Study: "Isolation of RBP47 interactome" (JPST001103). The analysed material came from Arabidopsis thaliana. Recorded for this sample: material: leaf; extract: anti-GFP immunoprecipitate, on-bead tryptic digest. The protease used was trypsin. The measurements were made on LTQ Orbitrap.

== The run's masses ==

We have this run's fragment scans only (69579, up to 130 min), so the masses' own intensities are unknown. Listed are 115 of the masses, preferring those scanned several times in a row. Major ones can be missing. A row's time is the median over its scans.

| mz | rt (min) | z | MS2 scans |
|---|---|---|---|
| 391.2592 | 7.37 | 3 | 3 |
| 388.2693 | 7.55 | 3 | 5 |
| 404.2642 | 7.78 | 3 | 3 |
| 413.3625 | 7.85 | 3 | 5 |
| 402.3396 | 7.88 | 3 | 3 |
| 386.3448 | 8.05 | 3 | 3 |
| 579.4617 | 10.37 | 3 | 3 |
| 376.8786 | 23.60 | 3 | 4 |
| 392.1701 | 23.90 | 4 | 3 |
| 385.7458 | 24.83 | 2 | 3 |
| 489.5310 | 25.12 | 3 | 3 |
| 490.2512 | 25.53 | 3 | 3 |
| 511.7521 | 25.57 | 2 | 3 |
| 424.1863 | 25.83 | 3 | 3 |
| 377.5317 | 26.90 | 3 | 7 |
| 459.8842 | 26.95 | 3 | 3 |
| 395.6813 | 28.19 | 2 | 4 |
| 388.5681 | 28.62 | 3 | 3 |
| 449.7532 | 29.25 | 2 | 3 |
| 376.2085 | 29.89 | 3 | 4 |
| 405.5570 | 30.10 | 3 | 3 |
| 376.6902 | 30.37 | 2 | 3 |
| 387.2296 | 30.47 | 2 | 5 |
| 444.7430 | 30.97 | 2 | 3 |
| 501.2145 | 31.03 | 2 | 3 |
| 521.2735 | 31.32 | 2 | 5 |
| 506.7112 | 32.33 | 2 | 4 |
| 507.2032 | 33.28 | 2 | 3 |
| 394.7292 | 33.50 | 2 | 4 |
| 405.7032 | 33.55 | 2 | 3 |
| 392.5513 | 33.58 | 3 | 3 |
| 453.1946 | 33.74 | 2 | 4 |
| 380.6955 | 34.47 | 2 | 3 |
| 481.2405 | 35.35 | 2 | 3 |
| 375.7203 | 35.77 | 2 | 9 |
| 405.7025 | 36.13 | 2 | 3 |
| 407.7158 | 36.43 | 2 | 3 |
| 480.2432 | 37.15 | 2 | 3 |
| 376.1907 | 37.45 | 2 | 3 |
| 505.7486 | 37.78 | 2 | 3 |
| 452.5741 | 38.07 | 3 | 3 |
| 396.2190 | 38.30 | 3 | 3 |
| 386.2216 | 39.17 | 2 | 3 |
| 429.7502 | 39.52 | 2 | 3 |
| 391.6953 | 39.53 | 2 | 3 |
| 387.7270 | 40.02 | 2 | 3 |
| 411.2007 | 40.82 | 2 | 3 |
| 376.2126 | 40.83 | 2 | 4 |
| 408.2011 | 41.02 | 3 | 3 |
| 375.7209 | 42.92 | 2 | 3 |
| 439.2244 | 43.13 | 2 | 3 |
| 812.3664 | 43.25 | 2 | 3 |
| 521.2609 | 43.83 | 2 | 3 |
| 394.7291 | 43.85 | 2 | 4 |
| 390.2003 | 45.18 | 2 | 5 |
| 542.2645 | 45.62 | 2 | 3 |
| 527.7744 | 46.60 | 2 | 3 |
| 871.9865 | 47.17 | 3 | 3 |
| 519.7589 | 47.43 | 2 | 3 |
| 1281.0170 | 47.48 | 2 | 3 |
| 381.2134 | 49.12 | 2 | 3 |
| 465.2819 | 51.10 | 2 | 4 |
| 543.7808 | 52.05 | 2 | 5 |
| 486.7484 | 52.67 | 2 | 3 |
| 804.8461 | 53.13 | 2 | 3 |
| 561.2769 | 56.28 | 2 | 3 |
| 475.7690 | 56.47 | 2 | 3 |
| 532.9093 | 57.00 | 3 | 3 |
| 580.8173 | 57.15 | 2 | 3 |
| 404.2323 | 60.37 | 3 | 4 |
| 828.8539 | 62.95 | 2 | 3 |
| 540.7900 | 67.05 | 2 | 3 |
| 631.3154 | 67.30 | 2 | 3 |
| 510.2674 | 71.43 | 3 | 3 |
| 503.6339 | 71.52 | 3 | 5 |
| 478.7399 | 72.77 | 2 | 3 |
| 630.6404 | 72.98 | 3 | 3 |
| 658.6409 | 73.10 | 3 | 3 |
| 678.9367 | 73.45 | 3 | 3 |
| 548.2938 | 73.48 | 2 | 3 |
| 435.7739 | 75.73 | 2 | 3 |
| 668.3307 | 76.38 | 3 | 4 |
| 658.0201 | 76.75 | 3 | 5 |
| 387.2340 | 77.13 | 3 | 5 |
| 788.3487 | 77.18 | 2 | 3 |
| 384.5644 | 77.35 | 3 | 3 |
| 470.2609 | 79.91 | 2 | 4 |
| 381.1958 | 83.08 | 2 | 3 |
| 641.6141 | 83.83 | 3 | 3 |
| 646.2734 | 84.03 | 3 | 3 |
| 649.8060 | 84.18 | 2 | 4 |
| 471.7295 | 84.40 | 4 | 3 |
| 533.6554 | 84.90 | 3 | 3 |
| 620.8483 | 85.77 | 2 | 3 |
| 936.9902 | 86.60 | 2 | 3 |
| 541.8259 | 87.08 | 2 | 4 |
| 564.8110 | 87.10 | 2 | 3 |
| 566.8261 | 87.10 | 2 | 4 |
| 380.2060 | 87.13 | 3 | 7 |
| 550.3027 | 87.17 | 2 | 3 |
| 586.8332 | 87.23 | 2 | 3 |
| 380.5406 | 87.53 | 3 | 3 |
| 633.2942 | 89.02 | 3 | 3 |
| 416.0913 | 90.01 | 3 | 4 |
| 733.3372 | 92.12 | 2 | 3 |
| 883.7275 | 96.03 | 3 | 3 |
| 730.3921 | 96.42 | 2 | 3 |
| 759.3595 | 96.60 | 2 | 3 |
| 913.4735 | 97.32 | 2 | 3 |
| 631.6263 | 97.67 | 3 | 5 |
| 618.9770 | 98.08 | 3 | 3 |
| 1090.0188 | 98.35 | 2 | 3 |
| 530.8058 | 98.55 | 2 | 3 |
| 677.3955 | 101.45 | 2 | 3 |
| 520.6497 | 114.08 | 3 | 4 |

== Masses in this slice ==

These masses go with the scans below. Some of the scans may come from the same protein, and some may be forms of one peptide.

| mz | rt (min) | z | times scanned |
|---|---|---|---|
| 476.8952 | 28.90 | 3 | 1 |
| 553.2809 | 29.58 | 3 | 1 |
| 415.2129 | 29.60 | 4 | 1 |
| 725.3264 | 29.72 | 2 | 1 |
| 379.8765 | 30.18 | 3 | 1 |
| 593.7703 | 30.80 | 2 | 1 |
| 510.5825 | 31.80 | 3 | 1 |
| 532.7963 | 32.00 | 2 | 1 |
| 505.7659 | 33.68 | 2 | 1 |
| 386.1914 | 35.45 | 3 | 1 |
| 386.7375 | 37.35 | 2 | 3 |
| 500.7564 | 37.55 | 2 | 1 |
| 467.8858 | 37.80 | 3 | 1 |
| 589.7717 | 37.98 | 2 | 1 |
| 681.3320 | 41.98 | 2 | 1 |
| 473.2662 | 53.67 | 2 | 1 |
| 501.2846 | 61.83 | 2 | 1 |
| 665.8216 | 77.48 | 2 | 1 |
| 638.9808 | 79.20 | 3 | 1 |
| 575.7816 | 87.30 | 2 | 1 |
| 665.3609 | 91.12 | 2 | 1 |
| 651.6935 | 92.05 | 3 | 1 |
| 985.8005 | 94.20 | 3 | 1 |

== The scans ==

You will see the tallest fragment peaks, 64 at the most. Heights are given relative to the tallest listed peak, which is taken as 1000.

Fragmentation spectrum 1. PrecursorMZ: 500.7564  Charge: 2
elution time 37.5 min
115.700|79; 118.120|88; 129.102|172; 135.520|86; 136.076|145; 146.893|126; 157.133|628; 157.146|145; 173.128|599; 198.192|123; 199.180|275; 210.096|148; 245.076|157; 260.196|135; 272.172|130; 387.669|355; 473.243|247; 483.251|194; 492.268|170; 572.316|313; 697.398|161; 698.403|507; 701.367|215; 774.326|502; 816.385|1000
Interpreted peaks: 157.133 is a2, 272.172 is y2, 473.243 is y4, 572.316 is y5, 816.385 is y7
Best match: AIDEVSNPR [very high, 99%]
Protein: DEAD-box ATP-dependent RNA helicase 50 (RH50, Q8GUG7)

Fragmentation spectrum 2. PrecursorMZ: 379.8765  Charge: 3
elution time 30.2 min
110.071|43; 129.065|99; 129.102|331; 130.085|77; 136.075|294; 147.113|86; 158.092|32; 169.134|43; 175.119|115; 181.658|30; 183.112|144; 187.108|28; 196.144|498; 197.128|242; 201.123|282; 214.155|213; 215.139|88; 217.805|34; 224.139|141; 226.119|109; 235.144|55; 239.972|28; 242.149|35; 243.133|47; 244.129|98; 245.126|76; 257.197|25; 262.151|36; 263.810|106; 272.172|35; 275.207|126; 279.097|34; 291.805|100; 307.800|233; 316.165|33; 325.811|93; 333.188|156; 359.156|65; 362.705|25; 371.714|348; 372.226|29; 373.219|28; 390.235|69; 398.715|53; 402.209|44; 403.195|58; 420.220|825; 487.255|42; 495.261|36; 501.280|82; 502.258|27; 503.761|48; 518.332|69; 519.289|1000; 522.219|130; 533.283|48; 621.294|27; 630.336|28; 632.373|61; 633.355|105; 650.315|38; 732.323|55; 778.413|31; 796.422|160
Interpreted peaks: 129.102 is y1-H2O, 130.085 is y1-NH3, 136.075 is Y immonium, 147.113 is y1, 187.108 is y3-NH3^2, 215.139 is a2, 243.133 is b2, 257.197 is y2-H2O, 275.207 is y2, 372.226 is y3-H2O, 390.235 is y3, 398.715 is y6^2, 487.255 is b4-H2O, 503.761 is y8-H2O^2, 518.332 is y4, 633.355 is y5, 778.413 is y6-H2O, 796.422 is y6
Best match: IEVYDKDKK [very high, 99%]
Protein: Probable nucleolar protein 5-1 (NOP5-1, O04658)

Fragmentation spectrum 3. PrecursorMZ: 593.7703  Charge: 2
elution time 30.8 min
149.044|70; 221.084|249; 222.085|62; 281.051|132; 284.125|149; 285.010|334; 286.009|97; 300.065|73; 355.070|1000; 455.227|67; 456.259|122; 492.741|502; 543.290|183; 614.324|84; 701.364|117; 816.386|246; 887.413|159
Interpreted peaks: 284.125 is internal PAD, 456.259 is y4, 492.741 is y10^2, 543.290 is y5, 614.324 is y6, 701.364 is y7, 816.386 is y8, 887.413 is y9
Best match: DSPADSASPSPR [very high, 99%]
Protein: Guanylate-binding family protein (GBPL3, F4KG14)

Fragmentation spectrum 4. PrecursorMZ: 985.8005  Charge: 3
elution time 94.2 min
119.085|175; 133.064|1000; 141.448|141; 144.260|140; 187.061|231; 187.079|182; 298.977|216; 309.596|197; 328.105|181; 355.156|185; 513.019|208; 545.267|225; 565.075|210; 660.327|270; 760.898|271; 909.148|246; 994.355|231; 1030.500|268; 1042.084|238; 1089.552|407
Interpreted peaks: none
Best match: unknown

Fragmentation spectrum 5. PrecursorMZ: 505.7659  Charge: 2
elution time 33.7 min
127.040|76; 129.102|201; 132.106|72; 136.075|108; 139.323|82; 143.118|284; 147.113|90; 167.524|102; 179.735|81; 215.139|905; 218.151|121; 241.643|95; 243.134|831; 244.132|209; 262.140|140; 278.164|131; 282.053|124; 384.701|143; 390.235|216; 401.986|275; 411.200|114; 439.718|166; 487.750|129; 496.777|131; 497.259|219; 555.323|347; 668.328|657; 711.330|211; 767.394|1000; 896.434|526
Interpreted peaks: 129.102 is y1-H2O, 136.075 is Y immonium, 147.113 is y1, 215.139 is a2, 243.134 is b2, 244.132 is y2-H2O, 262.140 is y2, 390.235 is y3, 439.718 is y7-H2O^2, 668.328 is y5, 767.394 is y6, 896.434 is y7
Best match: IEVYDKDK isolated at M+1 [very high, 99%]
Protein: Probable nucleolar protein 5-1 (NOP5-1, O04658)

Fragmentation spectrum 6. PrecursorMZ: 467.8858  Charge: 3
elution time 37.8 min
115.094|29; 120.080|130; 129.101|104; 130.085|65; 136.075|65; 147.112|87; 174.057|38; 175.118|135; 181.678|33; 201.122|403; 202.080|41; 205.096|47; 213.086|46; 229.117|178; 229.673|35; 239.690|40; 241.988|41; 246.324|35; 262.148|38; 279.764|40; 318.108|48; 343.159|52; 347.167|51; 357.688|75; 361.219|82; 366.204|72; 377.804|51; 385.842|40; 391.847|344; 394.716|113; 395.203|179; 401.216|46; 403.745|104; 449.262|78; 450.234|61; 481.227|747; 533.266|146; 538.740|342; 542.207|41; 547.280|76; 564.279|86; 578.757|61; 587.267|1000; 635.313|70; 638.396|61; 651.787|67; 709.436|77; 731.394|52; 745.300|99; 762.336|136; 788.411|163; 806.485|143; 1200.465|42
Interpreted peaks: 175.118 is y1, 201.122 is a2, 213.086 is internal PD, 229.117 is b2, 391.847 is y10^3, 395.203 is y6^2, 401.216 is y3, 481.227 is y8^2, 538.740 is y9^2, 578.757 is y10-NH3^2, 587.267 is y10^2, 651.787 is y11^2
Best match: VEPDGDMTRPER [very high, 99%]
Protein: LOW protein: zinc finger CCCH domain protein (MYN8.5, Q9LV05)

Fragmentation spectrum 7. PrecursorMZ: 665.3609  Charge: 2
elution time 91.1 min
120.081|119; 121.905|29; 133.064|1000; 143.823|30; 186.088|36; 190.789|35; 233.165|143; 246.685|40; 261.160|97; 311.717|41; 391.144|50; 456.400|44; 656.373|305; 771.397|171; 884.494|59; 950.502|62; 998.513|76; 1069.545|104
Interpreted peaks: 120.081 is F immonium, 186.088 is internal AN, 233.165 is a2, 261.160 is b2, 656.373 is y6, 771.397 is b7, 884.494 is y8, 998.513 is y9, 1069.545 is y10
Best match: FLANIDPVDVAR [high, 90%]
Protein: Glucose-6-phosphate isomerase, cytosolic (PGIC, P34795)

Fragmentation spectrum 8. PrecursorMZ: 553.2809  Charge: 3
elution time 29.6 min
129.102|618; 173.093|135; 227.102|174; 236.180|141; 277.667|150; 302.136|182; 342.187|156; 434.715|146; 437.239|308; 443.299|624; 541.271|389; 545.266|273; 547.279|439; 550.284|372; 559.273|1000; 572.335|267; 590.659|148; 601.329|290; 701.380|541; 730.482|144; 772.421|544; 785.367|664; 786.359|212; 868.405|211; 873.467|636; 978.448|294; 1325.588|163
Interpreted peaks: 129.102 is y1-H2O, 173.093 is internal TA, 227.102 is internal EP, 277.667 is y5-H2O^2, 302.136 is internal TEA, 342.187 is y6-H2O^2, 437.239 is y8^2, 443.299 is y4, 547.279 is parent-H2O^3, 550.284 is y10^2, 559.273 is b5, 572.335 is y5, 701.380 is y6, 772.421 is y7, 785.367 is b7, 868.405 is b8-H2O, 873.467 is y8
Best match: KTEAEPETAEEPAKK [high, 90%]
Protein: Probable nucleolar protein 5-1 (NOP5-1, O04658)

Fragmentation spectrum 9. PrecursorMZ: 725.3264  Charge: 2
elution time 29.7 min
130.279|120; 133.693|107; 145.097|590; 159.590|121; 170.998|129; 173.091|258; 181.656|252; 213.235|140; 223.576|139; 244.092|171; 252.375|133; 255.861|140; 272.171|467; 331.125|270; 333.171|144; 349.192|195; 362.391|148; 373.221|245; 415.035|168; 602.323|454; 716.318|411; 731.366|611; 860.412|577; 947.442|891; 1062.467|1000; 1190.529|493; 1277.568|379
Interpreted peaks: 145.097 is a2, 173.091 is b2, 244.092 is internal GAD, 272.171 is y2, 331.125 is internal SGAD, 373.221 is y3, 602.323 is y5, 716.318 is parent-H2O^2, 731.366 is y6, 860.412 is y7, 947.442 is y8, 1062.467 is y9, 1190.529 is y11, 1277.568 is y12
Best match: TASGADSEETQTPR [very high, 99%]
Protein: Protein WVD2-like 5 (WDL5, Q94C48)

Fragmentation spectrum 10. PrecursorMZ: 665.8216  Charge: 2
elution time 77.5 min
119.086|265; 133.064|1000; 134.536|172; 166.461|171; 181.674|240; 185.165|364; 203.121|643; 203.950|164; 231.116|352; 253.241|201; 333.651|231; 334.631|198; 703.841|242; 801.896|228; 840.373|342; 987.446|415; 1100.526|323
Interpreted peaks: 203.121 is a2, 231.116 is b2, 840.373 is y7, 987.446 is y8, 1100.526 is y9
Best match: MVLFDQATYDK [high, 90%]
Protein: Small ribosomal subunit protein eS25w (RPS25E, Q9T029) (or a close relative)

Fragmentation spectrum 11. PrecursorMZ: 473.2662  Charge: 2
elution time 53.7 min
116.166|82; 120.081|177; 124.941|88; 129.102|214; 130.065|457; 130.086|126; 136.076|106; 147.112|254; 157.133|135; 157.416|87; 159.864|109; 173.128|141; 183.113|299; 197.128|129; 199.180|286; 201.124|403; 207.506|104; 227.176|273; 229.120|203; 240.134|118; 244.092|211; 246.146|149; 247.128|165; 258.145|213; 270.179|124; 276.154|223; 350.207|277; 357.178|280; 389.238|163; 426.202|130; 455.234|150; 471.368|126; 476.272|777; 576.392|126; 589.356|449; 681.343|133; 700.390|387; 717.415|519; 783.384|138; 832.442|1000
Interpreted peaks: 129.102 is y1-H2O, 130.086 is y1-NH3, 147.112 is y1, 201.124 is a2, 229.120 is b2, 244.092 is internal DQ, 258.145 is y2-H2O, 276.154 is y2, 350.207 is y6-H2O^2, 357.178 is b3, 389.238 is y3, 476.272 is y4, 589.356 is y5, 700.390 is y6-NH3, 717.415 is y6, 832.442 is y7
Best match: LDQISLEK [very high, 99%]
Protein: Guanylate-binding family protein (GBPL3, F4KG14)

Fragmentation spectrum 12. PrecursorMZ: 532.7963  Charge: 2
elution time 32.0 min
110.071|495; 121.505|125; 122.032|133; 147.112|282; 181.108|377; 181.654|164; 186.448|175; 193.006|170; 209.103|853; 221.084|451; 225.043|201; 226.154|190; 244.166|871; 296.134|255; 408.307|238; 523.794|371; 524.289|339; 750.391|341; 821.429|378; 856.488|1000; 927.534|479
Interpreted peaks: 110.071 is H immonium, 147.112 is y1, 181.108 is a2, 209.103 is b2, 226.154 is y2-H2O, 244.166 is y2, 296.134 is b3, 523.794 is parent-H2O^2, 524.289 is parent-NH3^2, 750.391 is b8, 821.429 is b9, 856.488 is y9, 927.534 is y10
Best match: HASVVGQAAPK [very high, 99%]
Protein: Probable nucleolar protein 5-1 (NOP5-1, O04658)

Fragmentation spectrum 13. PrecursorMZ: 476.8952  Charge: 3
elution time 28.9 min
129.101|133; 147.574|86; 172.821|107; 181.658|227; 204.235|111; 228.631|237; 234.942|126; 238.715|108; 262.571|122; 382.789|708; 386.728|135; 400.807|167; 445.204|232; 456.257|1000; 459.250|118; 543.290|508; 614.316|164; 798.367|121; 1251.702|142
Relative to scan 3, the neutral mass is about 242.14 Da heavier. The peaks in common include that scan's y4, y5 and y6.
Interpreted peaks: 228.631 is y4^2, 445.204 is b5, 456.257 is y4, 543.290 is y5, 614.316 is y6, 798.367 is y8-H2O
Best match: GGKDSPADSASPSPR [high, 90%]
Protein: Guanylate-binding family protein (GBPL3, F4KG14)

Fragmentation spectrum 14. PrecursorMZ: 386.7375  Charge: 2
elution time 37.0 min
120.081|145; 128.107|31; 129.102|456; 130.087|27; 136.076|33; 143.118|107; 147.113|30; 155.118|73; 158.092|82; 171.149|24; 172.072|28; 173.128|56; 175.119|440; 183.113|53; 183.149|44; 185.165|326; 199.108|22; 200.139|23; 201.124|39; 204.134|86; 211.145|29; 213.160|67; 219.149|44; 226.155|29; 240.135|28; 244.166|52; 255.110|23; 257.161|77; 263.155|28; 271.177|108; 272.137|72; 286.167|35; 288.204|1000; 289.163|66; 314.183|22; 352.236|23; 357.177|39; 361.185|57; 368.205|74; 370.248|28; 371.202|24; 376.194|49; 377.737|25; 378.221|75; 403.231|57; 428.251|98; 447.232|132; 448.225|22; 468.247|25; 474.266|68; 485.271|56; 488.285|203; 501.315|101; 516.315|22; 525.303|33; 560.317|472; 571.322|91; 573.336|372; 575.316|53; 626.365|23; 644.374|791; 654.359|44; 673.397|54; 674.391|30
Interpreted peaks: 158.092 is y1-NH3, 175.119 is y1, 183.113 is b2-NH3, 200.139 is b2, 240.135 is b3-NH3, 257.161 is b3, 271.177 is y2-NH3, 288.204 is y2, 352.236 is b4-H2O, 357.177 is internal AGID, 370.248 is b4, 377.737 is parent-H2O^2, 378.221 is parent-NH3^2, 403.231 is y3, 468.247 is b5-NH3, 485.271 is b5, 516.315 is y4, 573.336 is y5, 626.365 is y6-H2O, 644.374 is y6
Best match: KAGIDLR [very high, 99%]
Protein: Large ribosomal subunit protein bL28c (RPL28, O22795)

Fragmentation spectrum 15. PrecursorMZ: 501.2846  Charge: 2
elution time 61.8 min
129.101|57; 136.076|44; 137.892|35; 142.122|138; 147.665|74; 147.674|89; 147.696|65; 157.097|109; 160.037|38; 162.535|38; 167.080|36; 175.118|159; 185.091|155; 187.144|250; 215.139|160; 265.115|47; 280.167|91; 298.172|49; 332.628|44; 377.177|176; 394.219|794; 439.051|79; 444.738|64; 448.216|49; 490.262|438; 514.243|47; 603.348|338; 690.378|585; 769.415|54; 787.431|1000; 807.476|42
Interpreted peaks: 157.097 is internal PS-CO, 167.080 is internal PS-H2O, 175.118 is y1, 185.091 is internal PS, 187.144 is a2, 215.139 is b2, 377.177 is y3, 394.219 is y7^2, 444.738 is y8^2, 490.262 is y4, 603.348 is y5, 690.378 is y6, 769.415 is y7-H2O, 787.431 is y7
Best match: ITPSILSDR [very high, 99%]
Protein: Small ribosomal subunit protein eS25w (RPS25E, Q9T029) (or a close relative)

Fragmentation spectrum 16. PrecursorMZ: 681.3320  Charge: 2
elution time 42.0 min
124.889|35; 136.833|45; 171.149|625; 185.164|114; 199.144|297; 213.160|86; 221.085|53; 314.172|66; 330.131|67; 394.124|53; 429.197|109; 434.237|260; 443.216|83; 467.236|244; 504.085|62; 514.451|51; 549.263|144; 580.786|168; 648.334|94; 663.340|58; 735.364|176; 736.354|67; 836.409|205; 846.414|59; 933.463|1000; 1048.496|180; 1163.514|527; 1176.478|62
Interpreted peaks: 171.149 is a2, 199.144 is b2, 314.172 is b3, 330.131 is internal VDD, 429.197 is b4, 434.237 is y4, 467.236 is y9^2, 549.263 is y5, 648.334 is y6, 735.364 is y7, 836.409 is y8, 933.463 is y9, 1048.496 is y10, 1163.514 is y11
Best match: VVDDPTSVDGTTR [very high, 99%]
Protein: Phosphoglucan phosphatase DSP4, chloroplastic (DSP4, Q9FEB5)

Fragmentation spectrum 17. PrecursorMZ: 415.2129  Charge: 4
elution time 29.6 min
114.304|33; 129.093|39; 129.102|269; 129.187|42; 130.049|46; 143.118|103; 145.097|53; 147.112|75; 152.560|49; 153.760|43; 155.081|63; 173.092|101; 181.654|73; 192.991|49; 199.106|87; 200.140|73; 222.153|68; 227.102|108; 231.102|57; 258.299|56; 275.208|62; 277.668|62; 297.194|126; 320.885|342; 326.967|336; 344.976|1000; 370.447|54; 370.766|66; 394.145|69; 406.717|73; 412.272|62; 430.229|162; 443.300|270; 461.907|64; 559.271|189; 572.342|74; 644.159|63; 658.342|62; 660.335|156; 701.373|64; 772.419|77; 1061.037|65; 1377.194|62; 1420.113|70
The same neutral mass as scan 8, in a different charge state and at about the same time. Shared peaks include that scan's b5, y4, y5, y6 and y7.
Interpreted peaks: 129.102 is y1-H2O, 147.112 is y1, 222.153 is y4^2, 275.208 is y2, 277.668 is y5-H2O^2, 297.194 is internal PAK, 430.229 is b4, 443.300 is y4, 559.271 is b5, 572.342 is y5, 701.373 is y6, 772.419 is y7
Best match: KTEAEPETAEEPAKK [very high, 99%]
Protein: Probable nucleolar protein 5-1 (NOP5-1, O04658)

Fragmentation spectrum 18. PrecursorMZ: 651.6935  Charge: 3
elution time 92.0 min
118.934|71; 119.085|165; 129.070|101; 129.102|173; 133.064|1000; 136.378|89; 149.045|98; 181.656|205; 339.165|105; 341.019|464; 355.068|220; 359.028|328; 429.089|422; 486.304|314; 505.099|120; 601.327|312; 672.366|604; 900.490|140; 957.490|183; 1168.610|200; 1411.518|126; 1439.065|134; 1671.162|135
Interpreted peaks: 486.304 is y4, 601.327 is y5, 672.366 is y6, 900.490 is y8, 957.490 is y9, 1168.610 is b12
Best match: LKPLLSSDAAGDIADTPLR [high, 90%]
Protein: WD repeat protein (PCP1, Q8L403)

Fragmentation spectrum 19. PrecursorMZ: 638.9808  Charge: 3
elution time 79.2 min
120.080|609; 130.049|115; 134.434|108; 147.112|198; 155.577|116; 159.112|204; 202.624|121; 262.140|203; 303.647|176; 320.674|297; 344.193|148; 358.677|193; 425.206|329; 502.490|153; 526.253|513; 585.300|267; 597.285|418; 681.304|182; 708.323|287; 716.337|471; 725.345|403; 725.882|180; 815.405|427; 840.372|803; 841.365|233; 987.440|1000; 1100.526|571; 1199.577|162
Against scan 10, the neutral mass is about 584.29 Da heavier. Shared peaks include scan 10's y7, y8 and y9. Moved by the same mass: that scan's b2 to 815.405 (b7 here).
Interpreted peaks: 120.080 is F immonium, 147.112 is y1, 262.140 is y2, 358.677 is b6^2, 425.206 is y3, 526.253 is y4, 585.300 is b5, 597.285 is y5, 708.323 is y6-NH3, 716.337 is b6, 725.345 is y6, 815.405 is b7, 840.372 is y7, 987.440 is y8, 1100.526 is y9, 1199.577 is y10
Best match: EKVNNMVLFDQATYDK [very high, 99%]
Protein: Small ribosomal subunit protein eS25w (RPS25E, Q9T029) (or a close relative)

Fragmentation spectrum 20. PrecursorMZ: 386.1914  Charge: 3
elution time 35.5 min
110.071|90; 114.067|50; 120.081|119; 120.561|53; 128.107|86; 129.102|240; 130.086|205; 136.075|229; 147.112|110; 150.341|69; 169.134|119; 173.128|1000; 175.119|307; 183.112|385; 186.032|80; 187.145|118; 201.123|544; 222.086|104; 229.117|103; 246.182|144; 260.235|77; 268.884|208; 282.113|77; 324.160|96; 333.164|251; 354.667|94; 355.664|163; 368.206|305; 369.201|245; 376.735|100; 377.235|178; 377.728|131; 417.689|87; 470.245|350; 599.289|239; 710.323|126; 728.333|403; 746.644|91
Interpreted peaks: 110.071 is H immonium, 173.128 is a2, 175.119 is y1, 183.112 is b2-H2O, 201.123 is b2, 229.117 is internal EV, 355.664 is y6-H2O^2, 369.201 is y3, 470.245 is y4, 599.289 is y5, 710.323 is y6-H2O, 728.333 is y6
Best match: SIEVEETGHR [very high, 99%]
Protein: LOW protein: zinc finger CCCH domain protein (MYN8.5, Q9LV05)

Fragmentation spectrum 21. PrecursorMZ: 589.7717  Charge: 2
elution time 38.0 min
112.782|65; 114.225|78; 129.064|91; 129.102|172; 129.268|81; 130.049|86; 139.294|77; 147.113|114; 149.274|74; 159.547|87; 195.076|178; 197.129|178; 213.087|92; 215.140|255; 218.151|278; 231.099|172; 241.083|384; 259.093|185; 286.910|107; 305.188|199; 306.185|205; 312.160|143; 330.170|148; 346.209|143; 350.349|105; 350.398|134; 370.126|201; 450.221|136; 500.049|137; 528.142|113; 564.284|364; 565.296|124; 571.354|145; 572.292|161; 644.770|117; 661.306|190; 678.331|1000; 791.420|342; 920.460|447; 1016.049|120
Interpreted peaks: 129.102 is y1-H2O, 147.113 is y1, 218.151 is y2, 231.099 is a2, 241.083 is b2-H2O, 259.093 is b2, 346.209 is y3, 370.126 is b3-H2O, 564.284 is y5, 661.306 is y6-NH3, 678.331 is y6, 791.420 is y7, 920.460 is y8
Best match: EEEINSMQAK [very high, 99%]
Protein: Protein WVD2-like 5 (WDL5, Q94C48)

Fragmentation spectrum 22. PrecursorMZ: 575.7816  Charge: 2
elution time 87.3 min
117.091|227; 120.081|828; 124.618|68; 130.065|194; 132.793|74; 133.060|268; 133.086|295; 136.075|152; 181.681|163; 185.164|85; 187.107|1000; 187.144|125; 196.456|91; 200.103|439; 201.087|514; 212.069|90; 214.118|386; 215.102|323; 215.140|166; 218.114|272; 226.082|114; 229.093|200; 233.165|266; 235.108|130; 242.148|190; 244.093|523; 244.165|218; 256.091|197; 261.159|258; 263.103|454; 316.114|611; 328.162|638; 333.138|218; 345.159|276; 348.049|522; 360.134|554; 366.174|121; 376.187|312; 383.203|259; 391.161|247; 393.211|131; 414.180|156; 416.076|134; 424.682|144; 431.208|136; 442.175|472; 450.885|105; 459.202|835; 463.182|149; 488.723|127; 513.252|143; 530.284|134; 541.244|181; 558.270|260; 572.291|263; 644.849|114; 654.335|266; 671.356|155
Interpreted peaks: 120.081 is F immonium, 200.103 is y2-H2O, 201.087 is y2-NH3, 214.118 is b2, 218.114 is y2, 316.114 is y3-NH3, 328.162 is b3, 333.138 is y3, 345.159 is internal NMV, 360.134 is internal NNM, 376.187 is internal LFD, 391.161 is internal FDQ, 431.208 is a4, 442.175 is b4-NH3, 459.202 is b4, 463.182 is y4-NH3, 541.244 is b5-NH3, 558.270 is b5, 654.335 is b6-NH3, 671.356 is b6
Best match: VNNMVLFDQA [very high, 99%]
Protein: Small ribosomal subunit protein eS25w (RPS25E, Q9T029) (or a close relative)

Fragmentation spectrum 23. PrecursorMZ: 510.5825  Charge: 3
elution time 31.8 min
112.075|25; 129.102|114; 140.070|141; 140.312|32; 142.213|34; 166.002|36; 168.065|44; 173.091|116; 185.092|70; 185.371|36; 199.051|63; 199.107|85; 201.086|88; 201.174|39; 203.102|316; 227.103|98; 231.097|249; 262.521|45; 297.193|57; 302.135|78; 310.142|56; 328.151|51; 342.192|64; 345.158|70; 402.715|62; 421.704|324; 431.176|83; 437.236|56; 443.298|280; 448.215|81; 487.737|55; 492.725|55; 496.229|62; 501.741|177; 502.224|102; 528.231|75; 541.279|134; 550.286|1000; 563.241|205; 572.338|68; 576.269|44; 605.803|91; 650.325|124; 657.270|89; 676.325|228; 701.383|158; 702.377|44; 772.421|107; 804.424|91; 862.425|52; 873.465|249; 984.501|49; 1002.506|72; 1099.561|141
Relative to scan 8, this peptide measures about 128.10 Da lighter. Recurring here: that scan's y4, y5, y6, y7, y8, y8^2 and y10^2. Shifted by that mass: scan 8's b5 to 431.176 (b4 here), b7 to 657.270 (b6 here).
Interpreted peaks: 129.102 is y1-H2O, 173.091 is internal TA, 199.107 is internal EP-CO, 201.086 is internal EA, 203.102 is a2, 227.103 is internal EP, 231.097 is b2, 297.193 is internal PAK, 302.135 is b3, 310.142 is internal PET-H2O, 328.151 is internal PET, 342.192 is y6-H2O^2, 431.176 is b4, 437.236 is y8^2, 443.298 is y4, 528.231 is b5, 541.279 is y10-H2O^2, 550.286 is y10^2, 572.338 is y5, 605.803 is y11-H2O^2, 650.325 is y12^2, 657.270 is b6, 701.383 is y6, 772.421 is y7, 873.465 is y8, 984.501 is y9-H2O, 1002.506 is y9, 1099.561 is y10
Best match: TEAEPETAEEPAKK [very high, 99%]
Protein: Probable nucleolar protein 5-1 (NOP5-1, O04658)

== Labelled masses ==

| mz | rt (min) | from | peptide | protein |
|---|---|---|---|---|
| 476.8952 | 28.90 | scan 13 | GGKDSPADSASPSPR | GBPL3 |
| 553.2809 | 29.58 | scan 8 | KTEAEPETAEEPAKK | NOP5-1 |
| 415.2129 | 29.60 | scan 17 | KTEAEPETAEEPAKK | NOP5-1 |
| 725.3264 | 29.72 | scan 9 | TASGADSEETQTPR | WDL5 |
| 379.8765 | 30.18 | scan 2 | IEVYDKDKK | NOP5-1 |
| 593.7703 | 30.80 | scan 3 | DSPADSASPSPR | GBPL3 |
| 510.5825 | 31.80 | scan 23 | TEAEPETAEEPAKK | NOP5-1 |
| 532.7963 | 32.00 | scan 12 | HASVVGQAAPK | NOP5-1 |
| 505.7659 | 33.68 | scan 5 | IEVYDKDK isolated at M+1 | NOP5-1 |
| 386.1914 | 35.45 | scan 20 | SIEVEETGHR | MYN8.5 |
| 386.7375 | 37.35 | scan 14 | KAGIDLR | RPL28 |
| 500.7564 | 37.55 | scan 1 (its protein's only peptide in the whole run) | AIDEVSNPR | RH50 (rests on one peptide) |
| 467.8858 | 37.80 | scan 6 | VEPDGDMTRPER | MYN8.5 |
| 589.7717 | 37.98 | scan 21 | EEEINSMQAK | WDL5 |
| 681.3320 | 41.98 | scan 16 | VVDDPTSVDGTTR | DSP4 |
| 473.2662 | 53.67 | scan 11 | LDQISLEK | GBPL3 |
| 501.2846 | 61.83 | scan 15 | ITPSILSDR | RPS25E (or a close relative) |
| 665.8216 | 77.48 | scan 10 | MVLFDQATYDK | RPS25E (or a close relative) |
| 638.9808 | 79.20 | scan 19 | EKVNNMVLFDQATYDK | RPS25E (or a close relative) |
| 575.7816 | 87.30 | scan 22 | VNNMVLFDQA | RPS25E (or a close relative) |
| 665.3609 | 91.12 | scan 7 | FLANIDPVDVAR | PGIC |
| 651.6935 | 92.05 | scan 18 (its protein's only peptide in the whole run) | LKPLLSSDAAGDIADTPLR | PCP1 (rests on one peptide) |
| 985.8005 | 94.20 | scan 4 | no label | - |

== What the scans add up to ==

- Scans 2, 5, 8, 12, 17 and 23: 5 peptides of Probable nucleolar protein 5-1 (NOP5-1, O04658). These scans cover residues 341-351, 414-422 and 486-500 of its 533 residues.
- Scans 3, 11 and 13: 3 peptides of Guanylate-binding family protein (GBPL3, F4KG14). These scans cover residues 8-22 and 281-288 of its 1082 residues.
- Scans 6 and 20: 2 peptides of LOW protein: zinc finger CCCH domain protein (MYN8.5, Q9LV05). These scans cover residues 445-456 and 551-560 of its 1181 residues.
- Scans 9 and 21: 2 peptides of Protein WVD2-like 5 (WDL5, Q94C48). These scans cover residues 233-242 and 297-310 of its 437 residues.
- Scans 10, 15, 19 and 22: 4 peptides of Small ribosomal subunit protein eS25w (RPS25E, Q9T029). These scans cover residues 35-50 and 61-69 of its 108 residues. Each could also come from a close relative.